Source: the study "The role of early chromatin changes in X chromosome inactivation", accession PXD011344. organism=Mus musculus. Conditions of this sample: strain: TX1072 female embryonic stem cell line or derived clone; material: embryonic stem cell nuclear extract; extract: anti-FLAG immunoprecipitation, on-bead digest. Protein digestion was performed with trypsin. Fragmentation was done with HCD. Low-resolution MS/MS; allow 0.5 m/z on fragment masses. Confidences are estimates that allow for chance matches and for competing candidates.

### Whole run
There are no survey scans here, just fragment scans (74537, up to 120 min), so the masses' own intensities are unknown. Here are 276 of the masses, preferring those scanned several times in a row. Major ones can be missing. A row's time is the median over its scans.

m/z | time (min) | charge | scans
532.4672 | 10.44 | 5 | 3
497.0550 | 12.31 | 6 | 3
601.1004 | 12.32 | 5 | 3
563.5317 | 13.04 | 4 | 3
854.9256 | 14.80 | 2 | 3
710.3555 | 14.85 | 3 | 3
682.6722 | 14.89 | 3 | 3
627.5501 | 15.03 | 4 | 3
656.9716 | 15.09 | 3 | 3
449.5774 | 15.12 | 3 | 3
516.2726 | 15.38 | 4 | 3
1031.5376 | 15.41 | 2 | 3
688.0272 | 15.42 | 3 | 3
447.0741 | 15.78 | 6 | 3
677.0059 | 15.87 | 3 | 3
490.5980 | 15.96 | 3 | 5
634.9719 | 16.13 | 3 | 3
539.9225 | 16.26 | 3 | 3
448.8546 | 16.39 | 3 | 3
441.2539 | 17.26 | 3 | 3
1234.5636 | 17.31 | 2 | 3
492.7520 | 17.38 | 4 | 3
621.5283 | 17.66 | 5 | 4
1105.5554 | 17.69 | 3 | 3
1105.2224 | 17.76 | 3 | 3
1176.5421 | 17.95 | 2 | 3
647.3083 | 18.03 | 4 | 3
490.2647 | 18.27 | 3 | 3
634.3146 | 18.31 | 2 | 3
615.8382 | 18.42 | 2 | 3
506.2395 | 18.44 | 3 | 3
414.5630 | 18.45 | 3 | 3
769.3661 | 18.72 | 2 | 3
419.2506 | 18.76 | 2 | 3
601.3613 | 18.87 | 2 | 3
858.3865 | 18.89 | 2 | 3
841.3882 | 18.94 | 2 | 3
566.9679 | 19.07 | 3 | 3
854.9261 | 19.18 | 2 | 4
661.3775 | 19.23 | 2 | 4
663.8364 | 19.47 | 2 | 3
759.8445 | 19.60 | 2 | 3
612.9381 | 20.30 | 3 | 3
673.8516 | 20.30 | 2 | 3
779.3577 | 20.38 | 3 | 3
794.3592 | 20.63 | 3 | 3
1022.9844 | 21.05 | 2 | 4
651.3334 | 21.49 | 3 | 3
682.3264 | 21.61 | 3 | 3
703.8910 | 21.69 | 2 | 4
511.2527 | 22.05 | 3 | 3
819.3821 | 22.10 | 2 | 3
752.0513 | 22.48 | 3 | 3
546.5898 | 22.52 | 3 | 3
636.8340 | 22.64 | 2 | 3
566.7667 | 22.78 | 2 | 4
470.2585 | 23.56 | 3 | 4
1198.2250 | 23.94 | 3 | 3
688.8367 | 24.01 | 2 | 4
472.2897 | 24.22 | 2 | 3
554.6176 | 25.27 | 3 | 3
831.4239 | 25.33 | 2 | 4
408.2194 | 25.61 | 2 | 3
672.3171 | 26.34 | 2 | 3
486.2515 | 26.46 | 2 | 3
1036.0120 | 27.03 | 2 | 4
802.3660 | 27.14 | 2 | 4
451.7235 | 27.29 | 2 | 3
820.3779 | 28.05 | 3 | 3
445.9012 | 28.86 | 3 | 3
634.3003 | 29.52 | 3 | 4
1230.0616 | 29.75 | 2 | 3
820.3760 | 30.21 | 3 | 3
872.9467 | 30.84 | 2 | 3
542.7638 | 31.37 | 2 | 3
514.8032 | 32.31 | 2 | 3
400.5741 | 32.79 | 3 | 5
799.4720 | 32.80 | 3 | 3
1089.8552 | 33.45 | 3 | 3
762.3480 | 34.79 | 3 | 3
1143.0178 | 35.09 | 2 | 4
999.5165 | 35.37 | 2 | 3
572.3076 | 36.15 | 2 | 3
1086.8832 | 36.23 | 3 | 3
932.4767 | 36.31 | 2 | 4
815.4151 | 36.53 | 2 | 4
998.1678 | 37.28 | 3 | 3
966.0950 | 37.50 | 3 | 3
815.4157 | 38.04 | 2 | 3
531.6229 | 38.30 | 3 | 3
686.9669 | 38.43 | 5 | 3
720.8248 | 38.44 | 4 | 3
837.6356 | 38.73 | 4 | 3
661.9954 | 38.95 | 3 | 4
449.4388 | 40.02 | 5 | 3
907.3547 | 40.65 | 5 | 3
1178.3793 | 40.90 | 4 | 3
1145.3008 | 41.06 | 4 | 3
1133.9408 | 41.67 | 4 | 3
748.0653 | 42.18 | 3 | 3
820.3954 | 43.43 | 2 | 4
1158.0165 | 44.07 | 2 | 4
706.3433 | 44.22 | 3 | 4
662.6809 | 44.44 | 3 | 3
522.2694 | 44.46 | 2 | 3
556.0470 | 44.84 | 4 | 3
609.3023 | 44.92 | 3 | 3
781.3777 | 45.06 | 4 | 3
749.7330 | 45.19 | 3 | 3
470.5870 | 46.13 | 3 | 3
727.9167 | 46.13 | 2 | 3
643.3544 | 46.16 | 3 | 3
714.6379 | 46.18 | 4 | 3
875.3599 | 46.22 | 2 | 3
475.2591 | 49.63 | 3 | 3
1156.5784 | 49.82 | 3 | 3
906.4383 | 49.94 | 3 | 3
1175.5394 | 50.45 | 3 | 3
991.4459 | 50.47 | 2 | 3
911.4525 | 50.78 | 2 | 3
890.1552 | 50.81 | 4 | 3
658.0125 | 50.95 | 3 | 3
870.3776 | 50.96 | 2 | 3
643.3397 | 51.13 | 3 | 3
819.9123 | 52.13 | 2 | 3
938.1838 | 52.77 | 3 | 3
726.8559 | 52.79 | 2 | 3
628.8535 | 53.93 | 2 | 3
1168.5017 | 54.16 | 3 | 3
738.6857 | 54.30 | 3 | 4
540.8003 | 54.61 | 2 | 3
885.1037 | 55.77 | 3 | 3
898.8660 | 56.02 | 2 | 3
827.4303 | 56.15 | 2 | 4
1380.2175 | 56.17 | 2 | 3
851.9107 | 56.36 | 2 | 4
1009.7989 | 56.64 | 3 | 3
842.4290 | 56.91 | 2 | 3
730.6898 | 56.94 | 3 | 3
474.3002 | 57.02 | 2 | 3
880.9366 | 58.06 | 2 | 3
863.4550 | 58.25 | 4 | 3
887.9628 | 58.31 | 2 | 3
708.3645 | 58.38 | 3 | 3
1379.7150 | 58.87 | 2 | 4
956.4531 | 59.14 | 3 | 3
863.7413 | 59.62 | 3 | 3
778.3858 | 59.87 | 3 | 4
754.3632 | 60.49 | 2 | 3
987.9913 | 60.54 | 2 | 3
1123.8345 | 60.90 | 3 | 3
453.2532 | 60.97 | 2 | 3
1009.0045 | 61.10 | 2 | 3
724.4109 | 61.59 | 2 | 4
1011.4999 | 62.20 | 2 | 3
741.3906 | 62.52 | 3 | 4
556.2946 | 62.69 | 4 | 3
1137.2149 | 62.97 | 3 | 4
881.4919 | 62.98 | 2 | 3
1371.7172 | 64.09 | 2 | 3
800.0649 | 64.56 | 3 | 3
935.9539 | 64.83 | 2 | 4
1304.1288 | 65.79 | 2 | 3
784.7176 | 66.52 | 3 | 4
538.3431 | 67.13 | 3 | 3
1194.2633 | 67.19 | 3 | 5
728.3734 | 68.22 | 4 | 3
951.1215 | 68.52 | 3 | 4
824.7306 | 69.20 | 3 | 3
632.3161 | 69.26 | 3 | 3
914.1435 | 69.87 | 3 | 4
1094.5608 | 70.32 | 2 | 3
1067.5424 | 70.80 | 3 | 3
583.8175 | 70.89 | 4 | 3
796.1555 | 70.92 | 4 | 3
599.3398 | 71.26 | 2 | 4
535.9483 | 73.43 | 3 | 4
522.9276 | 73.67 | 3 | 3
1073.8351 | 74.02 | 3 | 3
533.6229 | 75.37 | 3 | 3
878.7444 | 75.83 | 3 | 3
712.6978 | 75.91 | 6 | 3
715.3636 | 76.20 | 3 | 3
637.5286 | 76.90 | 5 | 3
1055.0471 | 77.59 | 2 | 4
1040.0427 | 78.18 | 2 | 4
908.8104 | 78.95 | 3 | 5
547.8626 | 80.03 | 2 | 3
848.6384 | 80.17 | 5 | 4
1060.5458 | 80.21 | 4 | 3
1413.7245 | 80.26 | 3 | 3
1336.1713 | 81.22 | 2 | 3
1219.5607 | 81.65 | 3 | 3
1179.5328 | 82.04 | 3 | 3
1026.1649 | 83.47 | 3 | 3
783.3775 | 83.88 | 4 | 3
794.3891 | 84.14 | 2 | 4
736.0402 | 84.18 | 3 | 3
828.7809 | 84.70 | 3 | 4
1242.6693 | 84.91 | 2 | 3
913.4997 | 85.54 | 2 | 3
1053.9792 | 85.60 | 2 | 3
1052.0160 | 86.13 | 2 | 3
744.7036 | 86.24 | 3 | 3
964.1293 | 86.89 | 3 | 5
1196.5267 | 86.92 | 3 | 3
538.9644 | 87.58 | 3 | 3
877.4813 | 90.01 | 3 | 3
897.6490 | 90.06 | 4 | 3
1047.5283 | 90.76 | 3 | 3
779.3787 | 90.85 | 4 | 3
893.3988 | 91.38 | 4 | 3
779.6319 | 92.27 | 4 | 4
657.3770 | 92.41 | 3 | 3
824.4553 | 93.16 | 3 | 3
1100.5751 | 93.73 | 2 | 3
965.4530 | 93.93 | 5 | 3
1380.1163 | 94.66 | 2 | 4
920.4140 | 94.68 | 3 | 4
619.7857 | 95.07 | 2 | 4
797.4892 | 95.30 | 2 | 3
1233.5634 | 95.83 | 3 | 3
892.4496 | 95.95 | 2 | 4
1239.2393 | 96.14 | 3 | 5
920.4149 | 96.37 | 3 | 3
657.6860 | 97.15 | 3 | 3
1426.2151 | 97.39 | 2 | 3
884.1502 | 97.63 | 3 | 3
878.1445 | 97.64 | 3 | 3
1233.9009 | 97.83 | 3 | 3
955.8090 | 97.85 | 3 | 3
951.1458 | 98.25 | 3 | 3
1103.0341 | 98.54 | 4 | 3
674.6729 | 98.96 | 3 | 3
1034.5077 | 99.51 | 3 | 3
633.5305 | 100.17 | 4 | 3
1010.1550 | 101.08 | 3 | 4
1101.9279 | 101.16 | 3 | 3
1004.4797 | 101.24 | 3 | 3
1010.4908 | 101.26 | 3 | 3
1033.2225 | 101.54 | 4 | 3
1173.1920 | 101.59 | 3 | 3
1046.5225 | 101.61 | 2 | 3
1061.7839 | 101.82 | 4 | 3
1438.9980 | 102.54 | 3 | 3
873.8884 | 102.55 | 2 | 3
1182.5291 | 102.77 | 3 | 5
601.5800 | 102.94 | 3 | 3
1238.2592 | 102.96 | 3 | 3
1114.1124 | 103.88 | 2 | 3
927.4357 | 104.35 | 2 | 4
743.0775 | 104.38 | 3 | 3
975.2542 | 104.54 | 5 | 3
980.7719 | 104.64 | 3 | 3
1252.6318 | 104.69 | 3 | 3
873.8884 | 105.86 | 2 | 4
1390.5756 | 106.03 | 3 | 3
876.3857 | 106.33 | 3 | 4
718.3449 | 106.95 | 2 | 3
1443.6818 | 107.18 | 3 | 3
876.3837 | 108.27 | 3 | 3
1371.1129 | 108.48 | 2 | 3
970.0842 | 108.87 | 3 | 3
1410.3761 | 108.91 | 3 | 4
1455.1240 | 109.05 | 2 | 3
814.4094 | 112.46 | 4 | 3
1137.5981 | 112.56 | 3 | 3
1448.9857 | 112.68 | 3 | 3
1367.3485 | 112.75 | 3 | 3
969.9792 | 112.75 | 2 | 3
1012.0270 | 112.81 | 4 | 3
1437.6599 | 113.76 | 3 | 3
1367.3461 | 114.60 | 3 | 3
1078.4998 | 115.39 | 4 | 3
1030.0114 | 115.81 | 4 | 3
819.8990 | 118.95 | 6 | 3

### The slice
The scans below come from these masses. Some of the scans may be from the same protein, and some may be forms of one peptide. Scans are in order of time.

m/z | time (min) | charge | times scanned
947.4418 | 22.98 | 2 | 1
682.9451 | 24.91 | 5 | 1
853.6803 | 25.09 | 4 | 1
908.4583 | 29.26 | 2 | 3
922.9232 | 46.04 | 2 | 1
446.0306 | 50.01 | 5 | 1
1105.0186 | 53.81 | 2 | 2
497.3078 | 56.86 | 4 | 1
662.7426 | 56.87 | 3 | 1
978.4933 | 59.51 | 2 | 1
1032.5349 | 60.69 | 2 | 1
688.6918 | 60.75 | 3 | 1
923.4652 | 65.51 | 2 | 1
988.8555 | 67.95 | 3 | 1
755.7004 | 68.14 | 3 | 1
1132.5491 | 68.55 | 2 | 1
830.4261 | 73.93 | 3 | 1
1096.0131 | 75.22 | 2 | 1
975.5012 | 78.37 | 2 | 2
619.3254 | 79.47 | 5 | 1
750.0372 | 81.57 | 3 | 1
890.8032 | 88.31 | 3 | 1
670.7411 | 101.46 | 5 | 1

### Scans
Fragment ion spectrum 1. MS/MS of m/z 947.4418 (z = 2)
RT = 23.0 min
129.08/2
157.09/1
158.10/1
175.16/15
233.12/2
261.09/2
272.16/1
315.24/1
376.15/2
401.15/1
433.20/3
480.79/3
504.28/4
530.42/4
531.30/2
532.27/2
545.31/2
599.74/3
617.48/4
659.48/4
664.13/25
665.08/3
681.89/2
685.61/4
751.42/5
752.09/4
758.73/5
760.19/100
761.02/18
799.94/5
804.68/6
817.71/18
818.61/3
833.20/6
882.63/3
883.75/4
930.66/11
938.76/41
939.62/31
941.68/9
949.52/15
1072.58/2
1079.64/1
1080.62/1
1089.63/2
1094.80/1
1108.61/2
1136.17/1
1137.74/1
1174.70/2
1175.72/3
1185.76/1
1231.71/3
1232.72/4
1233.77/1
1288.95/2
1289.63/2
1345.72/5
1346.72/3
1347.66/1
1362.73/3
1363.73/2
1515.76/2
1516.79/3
Best match: MEDGVGCLETAEEAKRR, probability 0.99
Source protein: Myosin-9 (Myh9, Q8VDD5)
Ions assigned: y_1 175.16 | b_2 261.09 | b_4 433.20 | y_8++ 480.79 | a_5 504.28 | y_4 530.42 | b_5 532.27 | y_9++ 545.31 | y_5 659.48 | a_7 664.13 | y_12++ 681.89 | y_14++ 760.19 | y_15++ 817.71 | p-H2O++ 938.76 | y_9 1089.63 | y_12-NH3 1345.72 | y_12 1362.73 | y_12 iso1 1363.73

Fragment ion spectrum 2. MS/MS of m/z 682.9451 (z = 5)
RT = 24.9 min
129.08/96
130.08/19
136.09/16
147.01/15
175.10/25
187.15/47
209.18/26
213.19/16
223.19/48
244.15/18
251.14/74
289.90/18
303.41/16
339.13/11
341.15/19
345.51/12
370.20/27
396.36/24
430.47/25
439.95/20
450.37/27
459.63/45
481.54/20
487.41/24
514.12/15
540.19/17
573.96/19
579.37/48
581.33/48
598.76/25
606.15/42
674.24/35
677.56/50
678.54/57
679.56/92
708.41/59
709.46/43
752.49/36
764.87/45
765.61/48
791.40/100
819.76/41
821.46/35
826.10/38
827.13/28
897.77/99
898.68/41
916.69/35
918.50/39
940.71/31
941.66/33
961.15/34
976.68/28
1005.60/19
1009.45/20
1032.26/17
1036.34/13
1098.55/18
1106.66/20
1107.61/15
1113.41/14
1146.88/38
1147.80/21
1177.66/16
Best match: HLHAFANSLKPDQASPSAHSHATSPLEEFKR, probability 0.99
Source protein: Sphingomyelin phosphodiesterase 4 (Smpd4, Q6ZPR5)
Ions assigned: y_1 175.10 | a_2 223.19 | b_2 251.14 | b_6++ 339.13 | b_3-H2O 370.20 | b_7++ 396.36 | b_8++ 439.95 | y_3 450.37 | b_15+++ 540.19 | y_4 579.37 | y_16+++ 598.76 | p-H2O^5 679.56 | y_5 708.41 | y_21+++ 764.87 | b_7 791.40 | y_6 821.46 | y_16++ 897.77 | y_7 918.50 | y_18++ 976.68 | y_8 1005.60 | y_9 1106.66 | y_9 iso1 1107.61 | y_21++ 1146.88 | y_10 1177.66

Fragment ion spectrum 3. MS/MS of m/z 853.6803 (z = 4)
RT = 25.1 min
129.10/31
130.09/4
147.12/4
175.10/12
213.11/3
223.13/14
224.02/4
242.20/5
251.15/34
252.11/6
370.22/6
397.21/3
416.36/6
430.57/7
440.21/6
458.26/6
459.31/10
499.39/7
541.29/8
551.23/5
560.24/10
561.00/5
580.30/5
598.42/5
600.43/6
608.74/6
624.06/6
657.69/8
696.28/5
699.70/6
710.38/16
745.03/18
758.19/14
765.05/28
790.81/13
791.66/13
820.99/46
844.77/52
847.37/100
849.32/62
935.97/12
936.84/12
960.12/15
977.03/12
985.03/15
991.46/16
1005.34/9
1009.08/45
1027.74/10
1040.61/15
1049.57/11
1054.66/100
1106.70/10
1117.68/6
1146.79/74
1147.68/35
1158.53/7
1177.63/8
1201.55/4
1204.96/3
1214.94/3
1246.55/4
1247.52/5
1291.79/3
Best match: HLHAFANSLKPDQASPSAHSHATSPLEEFKR via the M+1 peak, probability 0.98
Source protein: Sphingomyelin phosphodiesterase 4 (Smpd4, Q6ZPR5)
Ions assigned: y_1 175.10 | a_2 223.13 | b_2 251.15 | b_3-H2O 370.22 | b_4 459.31 | b_10++ or y_15-H2O+++ 560.24 | b_11++ 608.74 | y_21+++ 765.05 | y_26+++ 935.97 | b_18++ 936.84 | y_27+++ 985.03 | b_9 991.46 | b_19++ or y_8 1005.34 | y_19++ 1040.61 | y_29+++ 1054.66 | y_9 1106.70 | b_21++ 1117.68 | y_21++ 1146.79 | y_10 1177.63 | y_22-H2O++ 1201.55

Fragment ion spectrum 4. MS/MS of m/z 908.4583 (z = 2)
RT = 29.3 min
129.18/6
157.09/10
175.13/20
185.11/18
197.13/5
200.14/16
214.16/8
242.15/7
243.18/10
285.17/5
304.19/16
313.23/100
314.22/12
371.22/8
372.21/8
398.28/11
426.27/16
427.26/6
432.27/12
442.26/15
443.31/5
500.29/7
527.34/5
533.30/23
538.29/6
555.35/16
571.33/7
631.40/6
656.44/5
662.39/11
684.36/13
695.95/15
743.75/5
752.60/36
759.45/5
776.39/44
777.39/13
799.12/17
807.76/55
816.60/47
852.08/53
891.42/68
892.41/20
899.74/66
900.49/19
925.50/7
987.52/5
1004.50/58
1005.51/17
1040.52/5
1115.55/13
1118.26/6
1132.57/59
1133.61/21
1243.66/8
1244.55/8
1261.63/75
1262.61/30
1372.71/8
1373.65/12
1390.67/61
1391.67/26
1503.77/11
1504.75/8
Best match: IAQLEEQLDNETKER, probability 0.99
Source protein: Myosin-9 (Myh9, Q8VDD5)
Ions assigned: y_1-H2O or a_2 157.09 | y_1 175.13 | b_2 185.11 | a_3 285.17 | y_2 304.19 | b_3 313.23 | a_4 398.28 | b_4 426.27 | b_4 iso1 427.26 | y_3 432.27 | a_5 527.34 | y_4 533.30 | b_5-NH3 538.29 | b_5 555.35 | y_10++ 631.40 | a_6 656.44 | y_5 662.39 | b_6 684.36 | y_11++ 695.95 | y_12++ 752.60 | y_6-NH3 759.45 | y_6 776.39 | y_6 iso1 777.39 | y_13++ 816.60 | y_14++ 852.08 | y_7 891.42 | y_7 iso1 892.41 | p-H2O++ 899.74 | b_8 925.50 | y_8-NH3 987.52 | y_8 1004.50 | y_8 iso1 1005.51 | b_9 1040.52 | y_9-NH3 1115.55 | y_9 1132.57 | y_9 iso1 1133.61 | y_10-H2O 1243.66 | y_10 1261.63 | y_10 iso1 1262.61 | y_11-H2O 1372.71 | y_11-NH3 1373.65 | y_11 1390.67 | y_11 iso1 1391.67 | y_12 1503.77 | y_12 iso1 1504.75

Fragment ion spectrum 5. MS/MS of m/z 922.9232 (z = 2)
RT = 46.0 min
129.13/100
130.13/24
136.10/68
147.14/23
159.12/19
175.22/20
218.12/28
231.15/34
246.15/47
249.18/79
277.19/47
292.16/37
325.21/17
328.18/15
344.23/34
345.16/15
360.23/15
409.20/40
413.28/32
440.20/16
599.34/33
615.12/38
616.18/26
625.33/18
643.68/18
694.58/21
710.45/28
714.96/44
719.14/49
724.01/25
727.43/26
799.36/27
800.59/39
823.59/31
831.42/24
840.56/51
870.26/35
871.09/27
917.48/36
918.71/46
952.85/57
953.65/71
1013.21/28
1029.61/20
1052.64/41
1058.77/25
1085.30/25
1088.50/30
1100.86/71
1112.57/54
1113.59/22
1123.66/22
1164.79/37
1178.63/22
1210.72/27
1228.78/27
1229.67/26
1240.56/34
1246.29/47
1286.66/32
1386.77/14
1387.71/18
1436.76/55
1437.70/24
Best match: NMYPVQSNSGPYFNAR, probability 0.90
Source protein: Zinc finger matrin-type protein 3 (Zmat3, B9EI21)
Ions assigned: immonium Y 136.10 | y_1 175.22 | a_2 218.12 | b_2 or y_2 246.15 | y_3 360.23 | b_3 409.20 | y_13++ 719.14 | y_14++ 800.59 | y_10 1112.57 | y_10 iso1 1113.59 | y_11 1240.56 | y_13 1436.76 | y_13 iso1 1437.70

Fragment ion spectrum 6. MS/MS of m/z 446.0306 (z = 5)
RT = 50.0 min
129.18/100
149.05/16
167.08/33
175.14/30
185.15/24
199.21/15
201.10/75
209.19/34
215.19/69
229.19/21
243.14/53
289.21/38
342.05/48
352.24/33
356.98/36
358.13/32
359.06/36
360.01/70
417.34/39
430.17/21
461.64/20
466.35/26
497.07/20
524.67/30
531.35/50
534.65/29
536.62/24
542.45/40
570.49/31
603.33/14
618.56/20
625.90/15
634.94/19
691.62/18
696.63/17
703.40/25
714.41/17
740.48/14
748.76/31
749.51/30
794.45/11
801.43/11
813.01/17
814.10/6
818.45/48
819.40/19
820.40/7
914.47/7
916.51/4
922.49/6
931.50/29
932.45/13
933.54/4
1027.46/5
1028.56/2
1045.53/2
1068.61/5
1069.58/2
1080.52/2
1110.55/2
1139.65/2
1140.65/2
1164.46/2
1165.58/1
Best match: LEMDLKDLEAHIDTANKNR, probability 0.99
Source protein: Myosin-9 (Myh9, Q8VDD5)
Ions assigned: y_1 175.14 | y_3++ 209.19 | a_2 215.19 | b_2 243.14 | y_2 289.21 | y_6++ 352.24 | y_9+++ 356.98 | y_3 417.34 | y_12+++ 461.64 | y_8++ 466.35 | y_4 531.35 | y_9++ 534.65 | y_14+++ or b_14+++ 542.45 | y_10++ 570.49 | y_16+++ 618.56 | y_11-H2O++ 625.90 | y_11++ 634.94 | y_12++ 691.62 | y_6 703.40 | y_13++ 748.76 | y_7-NH3 801.43 | y_14++ or b_14++ 813.01 | y_7 818.45 | y_7 iso1 819.40 | y_8-NH3 914.47 | y_8 931.50 | y_8 iso1 932.45 | y_9 1068.61 | y_10 1139.65

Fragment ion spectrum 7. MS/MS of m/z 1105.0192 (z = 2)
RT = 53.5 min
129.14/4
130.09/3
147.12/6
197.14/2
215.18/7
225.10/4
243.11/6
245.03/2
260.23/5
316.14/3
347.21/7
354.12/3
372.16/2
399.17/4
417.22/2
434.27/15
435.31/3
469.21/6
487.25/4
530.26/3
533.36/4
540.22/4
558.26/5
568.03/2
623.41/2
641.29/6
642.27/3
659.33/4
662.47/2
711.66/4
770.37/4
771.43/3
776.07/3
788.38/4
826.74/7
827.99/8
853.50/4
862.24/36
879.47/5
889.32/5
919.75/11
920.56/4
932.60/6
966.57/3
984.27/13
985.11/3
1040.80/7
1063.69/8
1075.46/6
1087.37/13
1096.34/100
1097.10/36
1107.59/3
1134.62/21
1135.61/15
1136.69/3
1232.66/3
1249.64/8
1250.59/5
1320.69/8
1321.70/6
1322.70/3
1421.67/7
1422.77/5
Best match: ELEDATETADAMNREVSSLK, probability 0.99
Source protein: Myosin-9 (Myh9, Q8VDD5)
Ions assigned: y_1-H2O 129.14 | y_1 147.12 | a_2 215.18 | b_2-H2O 225.10 | b_2 243.11 | y_2 260.23 | y_3 347.21 | b_3-H2O 354.12 | b_3 372.16 | y_4-NH3 417.22 | y_4 434.27 | y_4 iso1 435.31 | b_4-H2O 469.21 | b_4 487.25 | a_5 530.26 | y_5 533.36 | b_5-H2O 540.22 | b_5 558.26 | b_6-H2O 641.29 | b_6 659.33 | y_6 662.47 | b_7-H2O 770.37 | y_14++ 776.07 | b_7 788.38 | y_16++ 862.24 | b_8 889.32 | y_17++ 919.75 | y_8 932.60 | y_18++ 984.27 | y_9 1063.69 | b_10 1075.46 | p-H2O++ 1096.34 | y_10 1134.62 | y_10 iso1 1135.61 | y_11-NH3 1232.66 | y_11 1249.64 | y_11 iso1 1250.59 | y_12 1320.69 | y_12 iso1 1321.70 | y_13 1421.67 | y_13 iso1 1422.77

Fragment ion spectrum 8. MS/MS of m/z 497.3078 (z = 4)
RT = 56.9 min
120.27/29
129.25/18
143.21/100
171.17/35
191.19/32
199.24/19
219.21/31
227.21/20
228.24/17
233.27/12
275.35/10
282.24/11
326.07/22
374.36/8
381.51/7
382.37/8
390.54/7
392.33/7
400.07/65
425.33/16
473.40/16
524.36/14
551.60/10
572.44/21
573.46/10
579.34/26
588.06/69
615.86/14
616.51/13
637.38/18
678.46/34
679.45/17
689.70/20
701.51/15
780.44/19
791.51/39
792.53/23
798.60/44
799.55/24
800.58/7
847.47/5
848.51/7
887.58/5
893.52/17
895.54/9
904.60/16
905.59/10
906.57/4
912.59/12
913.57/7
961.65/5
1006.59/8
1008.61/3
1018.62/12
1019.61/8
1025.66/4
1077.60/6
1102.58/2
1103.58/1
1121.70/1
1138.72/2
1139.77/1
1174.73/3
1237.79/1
Best match: AVASVAHLVILNPEVVVKK, probability 0.99
Source protein: Gem (Nuclear organelle) associated protein 4 (Gemin4, Q6P6L6)
Ions assigned: a_2 143.21 | b_2 171.17 | y_2 275.35 | y_3 374.36 | y_7++ 400.07 | y_4 473.40 | y_5 572.44 | y_5 iso1 573.46 | y_6 701.51 | y_14++ or y_7-H2O 780.44 | y_7 798.60 | y_7 iso1 799.55 | b_17-H2O++ 847.47 | b_9 848.51 | y_8-NH3 895.54 | y_8 912.59 | y_8 iso1 913.57 | b_10 961.65 | y_9-NH3 1008.61 | y_9 1025.66 | y_10 1138.72 | y_10 iso1 1139.77 | y_11 1237.79

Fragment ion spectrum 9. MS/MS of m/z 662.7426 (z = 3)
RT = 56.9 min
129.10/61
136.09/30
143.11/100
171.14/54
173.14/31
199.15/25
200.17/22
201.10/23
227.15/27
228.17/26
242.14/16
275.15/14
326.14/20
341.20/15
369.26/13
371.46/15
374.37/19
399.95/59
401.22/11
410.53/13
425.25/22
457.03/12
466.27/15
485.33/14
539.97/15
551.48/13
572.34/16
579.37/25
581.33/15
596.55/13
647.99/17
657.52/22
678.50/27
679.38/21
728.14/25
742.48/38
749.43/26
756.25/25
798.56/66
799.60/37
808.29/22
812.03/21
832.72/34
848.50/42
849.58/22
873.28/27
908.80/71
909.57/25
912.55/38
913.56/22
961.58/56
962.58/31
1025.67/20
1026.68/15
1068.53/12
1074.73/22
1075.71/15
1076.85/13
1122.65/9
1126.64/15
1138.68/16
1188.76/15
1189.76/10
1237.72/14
The same neutral mass as scan 8, at another charge and at about the same time. The peaks in common include that scan's y_3, y_5, y_7, y_7++, y_8, y_9, y_10 and y_11.
Best match: AVASVAHLVILNPEVVVKK, probability 0.99
Source protein: Gem (Nuclear organelle) associated protein 4 (Gemin4, Q6P6L6)
Ions assigned: y_1-H2O 129.10 | a_2 143.11 | b_2 171.14 | b_3 242.14 | y_2 275.15 | y_3 374.37 | y_7++ 399.95 | b_9++ 425.25 | y_5 572.34 | b_8 749.43 | y_7 798.56 | y_7 iso1 799.60 | b_9 848.50 | b_9 iso1 849.58 | y_16++ 873.28 | y_17++ 908.80 | y_8 912.55 | y_8 iso1 913.56 | b_10 961.58 | b_10 iso1 962.58 | y_9 1025.67 | y_9 iso1 1026.68 | b_11 1074.73 | b_11 iso1 1075.71 | y_10 1138.68 | b_12 1188.76 | b_12 iso1 1189.76 | y_11 1237.72

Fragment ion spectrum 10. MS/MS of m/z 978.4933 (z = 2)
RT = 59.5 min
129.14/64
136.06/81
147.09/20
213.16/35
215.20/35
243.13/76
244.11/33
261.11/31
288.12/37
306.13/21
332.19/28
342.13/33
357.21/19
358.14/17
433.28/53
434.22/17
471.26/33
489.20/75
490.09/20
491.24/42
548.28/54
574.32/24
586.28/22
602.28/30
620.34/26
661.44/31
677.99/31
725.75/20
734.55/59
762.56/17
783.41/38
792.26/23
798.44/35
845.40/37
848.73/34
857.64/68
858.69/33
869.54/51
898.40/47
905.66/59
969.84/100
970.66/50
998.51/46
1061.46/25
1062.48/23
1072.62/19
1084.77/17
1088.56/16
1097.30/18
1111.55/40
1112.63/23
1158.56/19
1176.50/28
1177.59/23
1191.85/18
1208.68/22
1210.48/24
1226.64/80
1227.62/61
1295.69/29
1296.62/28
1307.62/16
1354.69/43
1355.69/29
Against scan 6, this peptide measures about 270.14 Da lighter. Shared peaks include scan 6's b_2. Moved by the same mass: scan 6's y_3 to 147.09 (y_1 here), y_4 to 261.11 (y_2 here), y_6 to 433.28 (y_4 here), y_7 to 548.28 (y_5 here), y_8 to 661.44 (y_6 here).
Best match: LEMDLKDLEAHIDTANK, probability 0.99
Source protein: Myosin-9 (Myh9, Q8VDD5)
Ions assigned: y_1-H2O 129.14 | y_1 147.09 | a_2 215.20 | b_2 243.13 | y_2 261.11 | y_3 332.19 | b_3-NH3 357.21 | y_4 433.28 | y_4 iso1 434.22 | b_4 489.20 | b_4 iso1 490.09 | y_5 548.28 | a_5 574.32 | b_5 602.28 | y_6 661.44 | y_12++ 677.99 | y_13++ 734.55 | b_13++ 762.56 | y_14++ 792.26 | y_7 798.44 | b_7 845.40 | y_15++ 857.64 | y_8 869.54 | b_16++ 905.66 | p-H2O++ 969.84 | y_9 998.51 | y_10 1111.55 | y_10 iso1 1112.63 | b_10 1158.56 | y_11-H2O 1208.68 | y_11 1226.64 | y_11 iso1 1227.62 | b_11 1295.69 | b_11 iso1 1296.62 | y_12 1354.69 | y_12 iso1 1355.69

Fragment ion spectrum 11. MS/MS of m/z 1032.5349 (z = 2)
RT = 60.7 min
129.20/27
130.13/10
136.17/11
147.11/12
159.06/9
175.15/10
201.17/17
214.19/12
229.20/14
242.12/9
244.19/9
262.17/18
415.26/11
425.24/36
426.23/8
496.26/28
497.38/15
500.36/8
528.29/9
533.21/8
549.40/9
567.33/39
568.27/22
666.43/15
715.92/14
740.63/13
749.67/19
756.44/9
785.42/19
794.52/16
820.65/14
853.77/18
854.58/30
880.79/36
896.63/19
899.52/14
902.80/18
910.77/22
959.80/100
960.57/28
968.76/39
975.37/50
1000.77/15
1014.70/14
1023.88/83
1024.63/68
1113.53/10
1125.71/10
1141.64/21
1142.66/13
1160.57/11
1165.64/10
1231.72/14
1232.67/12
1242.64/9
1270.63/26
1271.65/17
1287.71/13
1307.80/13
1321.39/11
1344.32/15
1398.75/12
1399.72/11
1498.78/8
Best match: DLEGLSQRLEEKVAAYDK, probability 0.99
Source protein: Myosin-9 (Myh9, Q8VDD5)
Ions assigned: y_1-H2O 129.20 | immonium Y 136.17 | y_1 147.11 | a_2 201.17 | b_2 229.20 | y_2-H2O 244.19 | y_2 262.17 | b_4 415.26 | y_3 425.24 | y_3 iso1 426.23 | y_4 496.26 | a_5 500.36 | b_5 528.29 | y_5 567.33 | y_6 666.43 | b_13++ 749.67 | y_7 794.52 | b_15++ 820.65 | b_8 899.52 | b_17++ 959.80 | y_17++ 975.37 | p-H2O++ 1023.88 | b_10 1141.64 | b_10 iso1 1142.66 | y_10 1165.64 | a_11 1242.64 | b_11 1270.63 | b_11 iso1 1271.65 | b_12 1398.75 | b_12 iso1 1399.72

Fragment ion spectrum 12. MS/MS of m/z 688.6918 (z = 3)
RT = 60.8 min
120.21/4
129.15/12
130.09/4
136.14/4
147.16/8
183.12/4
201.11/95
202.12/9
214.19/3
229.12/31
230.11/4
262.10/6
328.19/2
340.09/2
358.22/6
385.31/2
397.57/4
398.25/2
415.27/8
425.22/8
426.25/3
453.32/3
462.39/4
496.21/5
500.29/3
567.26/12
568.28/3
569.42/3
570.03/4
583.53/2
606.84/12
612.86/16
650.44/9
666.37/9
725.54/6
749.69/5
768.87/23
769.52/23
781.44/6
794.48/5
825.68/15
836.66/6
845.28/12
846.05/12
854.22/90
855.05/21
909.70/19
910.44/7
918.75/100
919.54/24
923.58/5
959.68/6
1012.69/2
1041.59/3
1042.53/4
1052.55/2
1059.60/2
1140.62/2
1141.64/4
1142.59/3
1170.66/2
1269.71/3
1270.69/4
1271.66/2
The same neutral mass as scan 11, at another charge and at about the same time. The peaks in common include scan 11's b_17++, y_1, y_2, y_3, y_4, y_5, y_6 and y_7.
Best match: DLEGLSQRLEEKVAAYDK, probability 0.99
Source protein: Myosin-9 (Myh9, Q8VDD5)
Ions assigned: y_1-H2O 129.15 | immonium Y 136.14 | y_1 147.16 | a_2 201.11 | b_2 229.12 | y_2 262.10 | b_3-H2O 340.09 | b_3 358.22 | b_4 415.27 | y_3 425.22 | y_3 iso1 426.25 | y_8++ 462.39 | y_4 496.21 | y_5 567.26 | y_5 iso1 568.28 | y_10++ 583.53 | y_16-H2O+++ 606.84 | y_16+++ 612.86 | y_17+++ 650.44 | y_6 666.37 | y_12++ 725.54 | y_13++ 768.87 | y_7 794.48 | y_14++ 825.68 | y_15-H2O++ or y_15-NH3++ 845.28 | y_15++ 854.22 | y_16-H2O++ 909.70 | y_16++ 918.75 | y_8 923.58 | b_17++ 959.68 | b_9 1012.69 | y_9 1052.55 | b_10 1141.64 | b_10 iso1 1142.59 | b_11 1270.69 | b_11 iso1 1271.66

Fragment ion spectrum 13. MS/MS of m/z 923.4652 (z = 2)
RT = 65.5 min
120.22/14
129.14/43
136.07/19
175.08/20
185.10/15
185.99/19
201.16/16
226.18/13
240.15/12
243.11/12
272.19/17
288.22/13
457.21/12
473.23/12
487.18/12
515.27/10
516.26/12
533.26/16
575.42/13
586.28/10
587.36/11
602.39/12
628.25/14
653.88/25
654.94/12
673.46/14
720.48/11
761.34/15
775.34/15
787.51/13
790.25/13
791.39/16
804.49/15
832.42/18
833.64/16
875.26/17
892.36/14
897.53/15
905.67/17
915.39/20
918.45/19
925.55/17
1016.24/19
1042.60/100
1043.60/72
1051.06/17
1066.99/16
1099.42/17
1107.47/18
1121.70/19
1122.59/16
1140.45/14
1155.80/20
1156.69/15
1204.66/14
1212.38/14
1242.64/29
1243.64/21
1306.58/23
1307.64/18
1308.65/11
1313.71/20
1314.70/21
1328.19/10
Best match: AFGQEASLPLAGEEDLAK, probability 0.90
Source protein: Zinc finger matrin-type protein 3 (Zmat3, B9EI21)
Ions assigned: immonium F 120.22 | y_1-H2O 129.14 | b_2-H2O or y_2-NH3 201.16 | y_9++ 473.23 | b_5-H2O 515.27 | b_5-NH3 516.26 | b_5 533.26 | y_5 575.42 | b_6-H2O 586.28 | y_7 761.34 | b_8 804.49 | y_8 832.42 | y_10 1042.60 | y_10 iso1 1043.60 | y_12 1242.64 | y_12 iso1 1243.64 | y_13 1313.71

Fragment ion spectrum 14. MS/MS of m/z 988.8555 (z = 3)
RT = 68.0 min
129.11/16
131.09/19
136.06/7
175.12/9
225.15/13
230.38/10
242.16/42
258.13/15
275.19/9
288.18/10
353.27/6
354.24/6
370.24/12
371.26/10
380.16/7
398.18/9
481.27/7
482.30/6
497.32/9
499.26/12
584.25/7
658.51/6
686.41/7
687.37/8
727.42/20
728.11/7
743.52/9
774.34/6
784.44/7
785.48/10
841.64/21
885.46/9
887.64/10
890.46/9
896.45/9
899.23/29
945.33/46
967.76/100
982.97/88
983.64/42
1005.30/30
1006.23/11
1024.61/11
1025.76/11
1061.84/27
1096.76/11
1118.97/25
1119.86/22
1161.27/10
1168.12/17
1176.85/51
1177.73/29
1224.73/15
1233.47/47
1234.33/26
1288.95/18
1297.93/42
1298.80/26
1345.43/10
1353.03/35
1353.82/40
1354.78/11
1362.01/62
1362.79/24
Best match: LQQELDDLLVDLDHQRQSVSNLEKK via the M+1 peak, probability 0.90; alternatively LQQELDDLLVDLDHQRQSVSN(+0.98)LEKK, probability 0.05
Source protein: Myosin-9 (Myh9, Q8VDD5)
Ions assigned, taking the likeliest candidate: y_1-H2O 129.11 | b_2-NH3 225.15 | b_2 242.16 | y_2-NH3 258.13 | y_2 275.19 | b_3-NH3 353.27 | b_3 370.24 | b_4-H2O 481.27 | b_4 499.26 | b_6 or y_12++ 727.42 | y_14++ 841.64 | y_15++ 899.23 | p-H2O+++ 982.97 | y_17++ 1005.30 | y_18++ 1061.84 | y_19++ 1118.97 | y_20++ 1176.85 | y_21++ 1233.47 | y_22-H2O++ 1288.95 | y_22++ 1297.93 | b_23++ 1345.43 | y_23++ 1362.01

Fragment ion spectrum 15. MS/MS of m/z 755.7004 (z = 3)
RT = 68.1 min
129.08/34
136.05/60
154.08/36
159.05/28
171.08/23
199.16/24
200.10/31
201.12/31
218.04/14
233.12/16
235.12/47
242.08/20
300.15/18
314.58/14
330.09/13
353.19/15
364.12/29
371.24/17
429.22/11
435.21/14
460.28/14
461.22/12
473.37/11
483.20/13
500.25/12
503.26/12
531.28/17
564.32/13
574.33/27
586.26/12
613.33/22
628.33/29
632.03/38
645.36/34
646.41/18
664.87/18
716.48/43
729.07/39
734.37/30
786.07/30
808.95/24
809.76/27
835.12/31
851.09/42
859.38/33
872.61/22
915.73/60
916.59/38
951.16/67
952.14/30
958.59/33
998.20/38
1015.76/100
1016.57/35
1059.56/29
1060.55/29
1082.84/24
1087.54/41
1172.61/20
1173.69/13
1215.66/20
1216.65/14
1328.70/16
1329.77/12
Best match: SM(+15.99)EAEMIQLQEELAAAERAK via the M+1 peak, probability 0.85; alternatively anything else, probability 0.15
Source protein: Myosin-9 (Myh9, Q8VDD5)
Ions assigned: y_1-H2O 129.08 | y_2-H2O 200.10 | y_2-NH3 201.12 | b_2 235.12 | b_3 364.12 | b_4 435.21 | y_4 503.26 | b_5 564.32 | y_5 574.33 | y_6-NH3 628.33 | y_6 645.36 | y_6 iso1 646.41 | y_12++ 664.87 | y_7 716.48 | y_13++ 729.07 | y_15++ 851.09 | b_16-H2O++ 872.61 | y_16++ 915.73 | y_17++ 951.16 | y_9 958.59 | y_18++ 1015.76 | b_19++ 1059.56 | y_10 1087.54 | y_11 1215.66 | y_11 iso1 1216.65 | y_12 1328.70 | y_12 iso1 1329.77

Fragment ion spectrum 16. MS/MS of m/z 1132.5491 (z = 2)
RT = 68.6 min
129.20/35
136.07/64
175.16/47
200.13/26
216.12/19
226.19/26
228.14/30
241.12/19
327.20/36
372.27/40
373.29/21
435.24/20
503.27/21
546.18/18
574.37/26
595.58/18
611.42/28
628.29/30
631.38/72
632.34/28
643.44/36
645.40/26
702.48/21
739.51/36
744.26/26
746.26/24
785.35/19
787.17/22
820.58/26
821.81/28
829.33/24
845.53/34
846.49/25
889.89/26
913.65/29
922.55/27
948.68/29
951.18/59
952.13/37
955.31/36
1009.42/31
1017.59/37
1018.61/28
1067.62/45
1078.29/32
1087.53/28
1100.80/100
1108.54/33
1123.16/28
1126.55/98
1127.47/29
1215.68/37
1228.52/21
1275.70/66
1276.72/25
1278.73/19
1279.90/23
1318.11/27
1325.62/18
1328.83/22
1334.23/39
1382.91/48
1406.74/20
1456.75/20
Best match: SM(+15.99)EAEMIQLQEELAAAERAK, probability 0.85; alternatively anything else, probability 0.15
Source protein: Myosin-9 (Myh9, Q8VDD5)
Ions assigned: y_1-H2O 129.20 | y_2-H2O 200.13 | b_4 435.24 | y_4 503.27 | b_5-H2O 546.18 | y_5 574.37 | y_6-NH3 628.29 | y_6 645.40 | y_14++ 785.35 | y_8 829.33 | y_17++ 951.18 | y_10 1087.53 | y_11 1215.68 | y_12 1328.83 | y_13 1456.75

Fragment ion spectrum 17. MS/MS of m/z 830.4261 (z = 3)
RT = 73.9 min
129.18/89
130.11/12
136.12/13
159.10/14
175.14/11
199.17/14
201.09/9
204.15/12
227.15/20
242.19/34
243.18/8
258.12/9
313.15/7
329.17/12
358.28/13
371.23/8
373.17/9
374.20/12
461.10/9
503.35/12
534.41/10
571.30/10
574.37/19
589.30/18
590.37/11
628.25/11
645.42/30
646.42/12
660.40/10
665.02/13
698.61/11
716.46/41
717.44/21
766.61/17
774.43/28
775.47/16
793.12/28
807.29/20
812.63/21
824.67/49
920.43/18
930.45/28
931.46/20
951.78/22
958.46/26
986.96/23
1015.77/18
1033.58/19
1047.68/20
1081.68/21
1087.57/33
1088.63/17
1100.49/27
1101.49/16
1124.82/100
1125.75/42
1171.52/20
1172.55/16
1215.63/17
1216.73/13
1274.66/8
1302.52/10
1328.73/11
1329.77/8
Against scan 16, this peptide measures about 225.17 Da heavier. Shared peaks include scan 16's y_4, y_5, y_6, y_10, y_11 and y_12. Moved by the same mass: that scan's b_4 to 660.40 (b_6 here).
Best match: LKSMEAEMIQLQEELAAAERAK, probability 0.99
Source protein: Myosin-9 (Myh9, Q8VDD5)
Ions assigned: y_1-H2O 129.18 | b_2 242.19 | b_3 329.17 | y_3 374.20 | y_4 503.35 | b_5-H2O 571.30 | y_5 574.37 | b_5 589.30 | y_6 645.42 | y_6 iso1 646.42 | b_6 660.40 | y_12++ 665.02 | y_7 716.46 | y_7 iso1 717.44 | b_13++ 766.61 | p-H2O+++ 824.67 | b_8 920.43 | b_17++ or y_9 958.46 | y_18++ 1015.77 | b_9 1033.58 | y_10 1087.57 | y_10 iso1 1088.63 | y_20++ 1124.82 | y_11 1215.63 | y_11 iso1 1216.73 | b_11 1274.66 | y_12 1328.73 | y_12 iso1 1329.77

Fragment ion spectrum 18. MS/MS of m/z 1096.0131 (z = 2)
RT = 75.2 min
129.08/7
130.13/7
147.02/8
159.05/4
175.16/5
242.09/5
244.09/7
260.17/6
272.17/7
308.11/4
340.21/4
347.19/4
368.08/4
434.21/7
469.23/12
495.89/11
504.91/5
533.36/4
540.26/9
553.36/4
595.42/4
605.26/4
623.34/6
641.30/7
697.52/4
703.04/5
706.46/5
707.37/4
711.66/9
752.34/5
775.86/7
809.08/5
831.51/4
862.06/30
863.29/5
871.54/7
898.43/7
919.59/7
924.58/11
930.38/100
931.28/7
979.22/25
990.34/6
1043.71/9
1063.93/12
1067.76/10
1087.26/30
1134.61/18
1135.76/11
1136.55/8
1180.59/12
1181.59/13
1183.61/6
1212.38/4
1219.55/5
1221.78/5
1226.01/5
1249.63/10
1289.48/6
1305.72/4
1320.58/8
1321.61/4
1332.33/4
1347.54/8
Best match: ELE(-18.01)DATETADAMNREVSSLK, probability 0.45; alternatively E(-18.01)LEDATETADAMNREVSSLK, probability 0.30; alternatively ELED(-18.01)ATETADAMNREVSSLK, probability 0.15
Source protein: Myosin-9 (Myh9, Q8VDD5)
Ions assigned, taking the likeliest candidate: y_1-H2O 129.08 | y_1-NH3 130.13 | y_1 147.02 | y_2 260.17 | y_3 347.19 | y_4 434.21 | b_4 469.23 | y_5 533.36 | b_5 540.26 | b_6-H2O 623.34 | b_6 641.30 | y_13++ 711.66 | b_7-H2O 752.34 | y_14++ 775.86 | y_16++ 862.06 | y_17++ 919.59 | p-H2O++ 1087.26 | y_10 1134.61 | y_10 iso1 1135.76 | y_11 1249.63 | y_12 1320.58 | y_12 iso1 1321.61

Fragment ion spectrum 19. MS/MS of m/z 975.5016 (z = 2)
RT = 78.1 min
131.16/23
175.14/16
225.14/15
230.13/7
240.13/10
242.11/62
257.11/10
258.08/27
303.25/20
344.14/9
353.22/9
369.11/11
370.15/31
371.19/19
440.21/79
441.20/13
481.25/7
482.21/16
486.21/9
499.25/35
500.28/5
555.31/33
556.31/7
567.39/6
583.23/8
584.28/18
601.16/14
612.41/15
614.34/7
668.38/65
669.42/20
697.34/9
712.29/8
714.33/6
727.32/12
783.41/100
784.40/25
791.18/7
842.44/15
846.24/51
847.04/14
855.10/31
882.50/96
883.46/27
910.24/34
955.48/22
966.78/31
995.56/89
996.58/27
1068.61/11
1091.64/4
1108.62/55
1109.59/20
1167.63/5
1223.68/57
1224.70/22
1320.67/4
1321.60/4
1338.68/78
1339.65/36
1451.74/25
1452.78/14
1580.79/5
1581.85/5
Best match: LQQELDDLLVDLDHQR, probability 0.99
Source protein: Myosin-9 (Myh9, Q8VDD5)
Ions assigned: y_1 175.14 | b_2-NH3 225.14 | b_2 242.11 | y_2 303.25 | b_3-NH3 353.22 | b_3 370.15 | y_3 440.21 | y_3 iso1 441.20 | b_4-H2O 481.25 | b_4-NH3 482.21 | b_4 499.25 | b_4 iso1 500.28 | y_4 555.31 | y_4 iso1 556.31 | a_5 584.28 | b_5 612.41 | y_5 668.38 | y_5 iso1 669.42 | b_6 727.32 | y_6 783.41 | y_6 iso1 784.40 | y_13++ 791.18 | b_7 842.44 | y_14++ 855.10 | y_7 882.50 | y_7 iso1 883.46 | b_8 955.48 | p-H2O++ 966.78 | y_8 995.56 | y_8 iso1 996.58 | b_9 1068.61 | y_9-NH3 1091.64 | y_9 1108.62 | y_9 iso1 1109.59 | b_10 1167.63 | y_10 1223.68 | y_10 iso1 1224.70 | y_11-H2O 1320.67 | y_11-NH3 1321.60 | y_11 1338.68 | y_11 iso1 1339.65 | y_12 1451.74 | y_12 iso1 1452.78 | y_13 1580.79 | y_13 iso1 1581.85

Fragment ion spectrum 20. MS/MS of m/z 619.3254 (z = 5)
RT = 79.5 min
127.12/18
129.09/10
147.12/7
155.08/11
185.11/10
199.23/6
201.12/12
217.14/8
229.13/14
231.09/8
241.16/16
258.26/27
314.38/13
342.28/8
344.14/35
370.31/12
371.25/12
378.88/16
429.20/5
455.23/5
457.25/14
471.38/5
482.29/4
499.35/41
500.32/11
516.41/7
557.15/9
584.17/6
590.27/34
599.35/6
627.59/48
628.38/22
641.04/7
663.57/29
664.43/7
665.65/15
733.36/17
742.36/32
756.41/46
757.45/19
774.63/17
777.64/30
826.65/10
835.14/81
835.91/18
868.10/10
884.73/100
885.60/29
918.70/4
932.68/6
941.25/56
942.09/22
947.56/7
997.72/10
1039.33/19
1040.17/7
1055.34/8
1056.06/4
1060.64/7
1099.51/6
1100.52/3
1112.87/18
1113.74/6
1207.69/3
Best match: TRLQQELDDLLVDLDHQRQSVSNLEK, probability 0.99
Source protein: Myosin-9 (Myh9, Q8VDD5)
Ions assigned: y_1-H2O 129.09 | y_1 147.12 | b_2 258.26 | b_5++ 314.38 | b_6++ 378.88 | a_4 471.38 | b_4-NH3 482.29 | b_4 499.35 | b_4 iso1 500.32 | y_14+++ 557.15 | y_5 590.27 | a_5 599.35 | b_5 627.59 | b_11++ or y_11++ 663.57 | y_17+++ 665.65 | y_19+++ 742.36 | b_6 756.41 | b_6 iso1 757.45 | y_13++ 777.64 | y_14++ 835.14 | y_15++ or b_15++ 884.73 | y_16++ 941.25 | y_17++ 997.72 | y_18++ 1055.34 | y_9 1060.64 | b_9 1099.51 | b_9 iso1 1100.52 | y_19++ 1112.87

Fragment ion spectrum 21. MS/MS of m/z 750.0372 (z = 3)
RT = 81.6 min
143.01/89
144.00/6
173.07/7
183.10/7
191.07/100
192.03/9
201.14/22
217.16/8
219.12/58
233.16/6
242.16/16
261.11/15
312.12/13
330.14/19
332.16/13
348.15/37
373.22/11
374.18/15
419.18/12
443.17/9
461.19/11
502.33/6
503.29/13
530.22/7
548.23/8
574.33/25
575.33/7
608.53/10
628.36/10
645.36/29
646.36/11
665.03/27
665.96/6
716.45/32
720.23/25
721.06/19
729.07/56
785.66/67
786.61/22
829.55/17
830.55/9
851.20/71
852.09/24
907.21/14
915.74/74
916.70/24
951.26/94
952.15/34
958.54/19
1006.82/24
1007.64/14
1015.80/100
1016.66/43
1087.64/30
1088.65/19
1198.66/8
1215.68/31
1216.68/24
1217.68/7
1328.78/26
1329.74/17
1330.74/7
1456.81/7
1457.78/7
Relative to scan 16, this peptide measures about 15.99 Da lighter. Shared peaks include scan 16's y_6, y_8, y_10, y_11, y_12, y_13, y_14++ and y_17++. Moved by the same mass: scan 16's b_4 to 419.18.
Best match: SMEAEMIQLQEELAAAERAK, probability 0.99
Source protein: Myosin-9 (Myh9, Q8VDD5)
Ions assigned: a_2 191.07 | b_2-H2O or y_2-NH3 201.14 | b_2 219.12 | b_3-H2O 330.14 | b_3 348.15 | y_3 374.18 | b_4 419.18 | y_4 503.29 | b_5-H2O 530.22 | b_5 548.23 | y_5 574.33 | y_5 iso1 575.33 | y_11++ 608.53 | y_6-NH3 628.36 | y_6 645.36 | y_6 iso1 646.36 | y_12++ 665.03 | y_7 716.45 | y_13++ 729.07 | y_14++ 785.66 | y_8 829.55 | y_8 iso1 830.55 | y_15++ 851.20 | y_16++ 915.74 | y_17++ 951.26 | y_9 958.54 | y_18++ 1015.80 | y_10 1087.64 | y_10 iso1 1088.65 | y_11-NH3 1198.66 | y_11 1215.68 | y_11 iso1 1216.68 | y_12 1328.78 | y_12 iso1 1329.74 | y_13 1456.81 | y_13 iso1 1457.78

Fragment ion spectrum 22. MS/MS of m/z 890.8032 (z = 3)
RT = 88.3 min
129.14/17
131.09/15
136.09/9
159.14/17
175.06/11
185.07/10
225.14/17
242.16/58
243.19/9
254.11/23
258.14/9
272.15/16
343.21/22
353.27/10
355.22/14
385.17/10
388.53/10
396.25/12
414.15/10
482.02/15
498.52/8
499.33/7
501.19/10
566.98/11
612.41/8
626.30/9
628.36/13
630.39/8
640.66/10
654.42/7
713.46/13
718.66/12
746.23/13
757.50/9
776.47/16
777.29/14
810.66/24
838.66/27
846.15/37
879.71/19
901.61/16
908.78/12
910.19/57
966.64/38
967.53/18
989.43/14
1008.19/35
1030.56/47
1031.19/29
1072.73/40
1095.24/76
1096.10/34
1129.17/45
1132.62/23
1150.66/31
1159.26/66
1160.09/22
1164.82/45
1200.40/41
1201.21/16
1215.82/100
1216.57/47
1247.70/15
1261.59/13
Relative to scan 4, the neutral mass is about 854.49 Da heavier. The peaks in common include that scan's y_1, y_6, y_9 and y_10.
Best match: ASIAALEAKIAQLEEQLDNETKER, probability 0.99
Source protein: Myosin-9 (Myh9, Q8VDD5)
Ions assigned: a_2 131.09 | b_2 159.14 | y_1 175.06 | b_3-H2O 254.11 | b_3 272.15 | b_4 343.21 | b_5-H2O 396.25 | b_5 414.15 | y_9++ 566.98 | a_7 628.36 | y_6 776.47 | y_15++ 908.78 | y_17++ 1008.19 | y_18++ 1072.73 | y_19++ 1129.17 | y_9 1132.62 | y_20++ 1164.82 | y_21++ 1200.40 | y_10 1261.59

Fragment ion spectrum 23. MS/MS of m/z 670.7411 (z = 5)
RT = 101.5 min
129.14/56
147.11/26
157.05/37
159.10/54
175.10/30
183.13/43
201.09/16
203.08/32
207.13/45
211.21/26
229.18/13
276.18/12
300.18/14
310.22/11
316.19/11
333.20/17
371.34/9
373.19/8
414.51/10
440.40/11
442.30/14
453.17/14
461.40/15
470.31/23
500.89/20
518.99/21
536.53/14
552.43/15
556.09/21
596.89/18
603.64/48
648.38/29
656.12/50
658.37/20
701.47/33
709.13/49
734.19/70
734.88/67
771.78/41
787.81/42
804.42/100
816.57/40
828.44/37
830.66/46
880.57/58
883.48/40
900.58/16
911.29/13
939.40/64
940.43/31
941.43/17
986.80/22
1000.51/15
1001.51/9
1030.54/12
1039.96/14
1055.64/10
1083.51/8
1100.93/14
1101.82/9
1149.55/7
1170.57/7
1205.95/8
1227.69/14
Best match: SDWEHVGQPIVEALKEISSATAHSQPFAWK via the M+1 peak, probability 0.99
Source protein: Gem (Nuclear organelle) associated protein 4 (Gemin4, Q6P6L6)
Ions assigned: y_1-H2O 129.14 | y_1 147.11 | immonium W 159.10 | a_2 175.10 | b_2 203.08 | y_4++ 276.18 | y_2-NH3 316.19 | y_2 333.20 | b_8++ 470.31 | y_8++ 500.89 | b_9++ 518.99 | y_9++ 536.53 | y_16+++ 596.89 | y_5 648.38 | y_18+++ 658.37 | y_19+++ 701.47 | y_20+++ 734.19 | y_21+++ 771.78 | y_22+++ 804.42 | y_15++ 830.66 | b_8 939.40 | b_8 iso1 940.43 | y_18++ 986.80 | y_8 1000.51 | y_8 iso1 1001.51 | y_20++ 1100.93 | b_10 1149.55 | y_22++ 1205.95

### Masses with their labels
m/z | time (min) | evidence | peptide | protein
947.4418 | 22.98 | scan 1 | MEDGVGCLETAEEAKRR | Myh9
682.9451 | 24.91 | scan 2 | HLHAFANSLKPDQASPSAHSHATSPLEEFKR | Smpd4
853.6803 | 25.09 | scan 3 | HLHAFANSLKPDQASPSAHSHATSPLEEFKR via the M+1 peak | Smpd4
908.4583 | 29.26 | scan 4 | IAQLEEQLDNETKER | Myh9
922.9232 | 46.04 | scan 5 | NMYPVQSNSGPYFNAR | Zmat3
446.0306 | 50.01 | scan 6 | LEMDLKDLEAHIDTANKNR | Myh9
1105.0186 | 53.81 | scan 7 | ELEDATETADAMNREVSSLK | Myh9
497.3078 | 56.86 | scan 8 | AVASVAHLVILNPEVVVKK | Gemin4
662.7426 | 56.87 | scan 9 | AVASVAHLVILNPEVVVKK | Gemin4
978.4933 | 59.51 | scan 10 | LEMDLKDLEAHIDTANK | Myh9
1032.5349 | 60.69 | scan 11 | DLEGLSQRLEEKVAAYDK | Myh9
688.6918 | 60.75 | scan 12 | DLEGLSQRLEEKVAAYDK | Myh9
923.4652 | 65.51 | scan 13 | AFGQEASLPLAGEEDLAK | Zmat3
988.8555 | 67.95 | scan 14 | LQQELDDLLVDLDHQRQSVSNLEKK via the M+1 peak | Myh9
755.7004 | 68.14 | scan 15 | SM(+15.99)EAEMIQLQEELAAAERAK via the M+1 peak | Myh9
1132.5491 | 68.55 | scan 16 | SM(+15.99)EAEMIQLQEELAAAERAK | Myh9
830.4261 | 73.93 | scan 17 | LKSMEAEMIQLQEELAAAERAK | Myh9
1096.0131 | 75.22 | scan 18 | ELE(-18.01)DATETADAMNREVSSLK (site uncertain) | Myh9
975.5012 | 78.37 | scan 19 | LQQELDDLLVDLDHQR | Myh9
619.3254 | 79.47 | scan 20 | TRLQQELDDLLVDLDHQRQSVSNLEK | Myh9
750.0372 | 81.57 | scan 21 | SMEAEMIQLQEELAAAERAK | Myh9
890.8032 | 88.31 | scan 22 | ASIAALEAKIAQLEEQLDNETKER | Myh9
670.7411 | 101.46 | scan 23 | SDWEHVGQPIVEALKEISSATAHSQPFAWK via the M+1 peak | Gemin4

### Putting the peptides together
- Scans 1, 4, 6, 7, 10, 11, 12, 14, 15, 16, 17, 18, 19, 20, 21 and 22: 12 peptides of Myosin-9 (Myh9, Q8VDD5). These scans cover residues 1373-1389, 1393-1410, 1416-1442, 1615-1633, 1675-1696, 1807-1830 and 1899-1918 of its 1960 residues.
- Scans 5 and 13: 2 peptides of Zinc finger matrin-type protein 3 (Zmat3, B9EI21). These scans cover residues 38-55 and 212-227 of its 290 residues.
- Scans 8, 9 and 23: 2 peptides of Gem (Nuclear organelle) associated protein 4 (Gemin4, Q6P6L6). These scans cover residues 37-66 and 545-563 of its 1058 residues.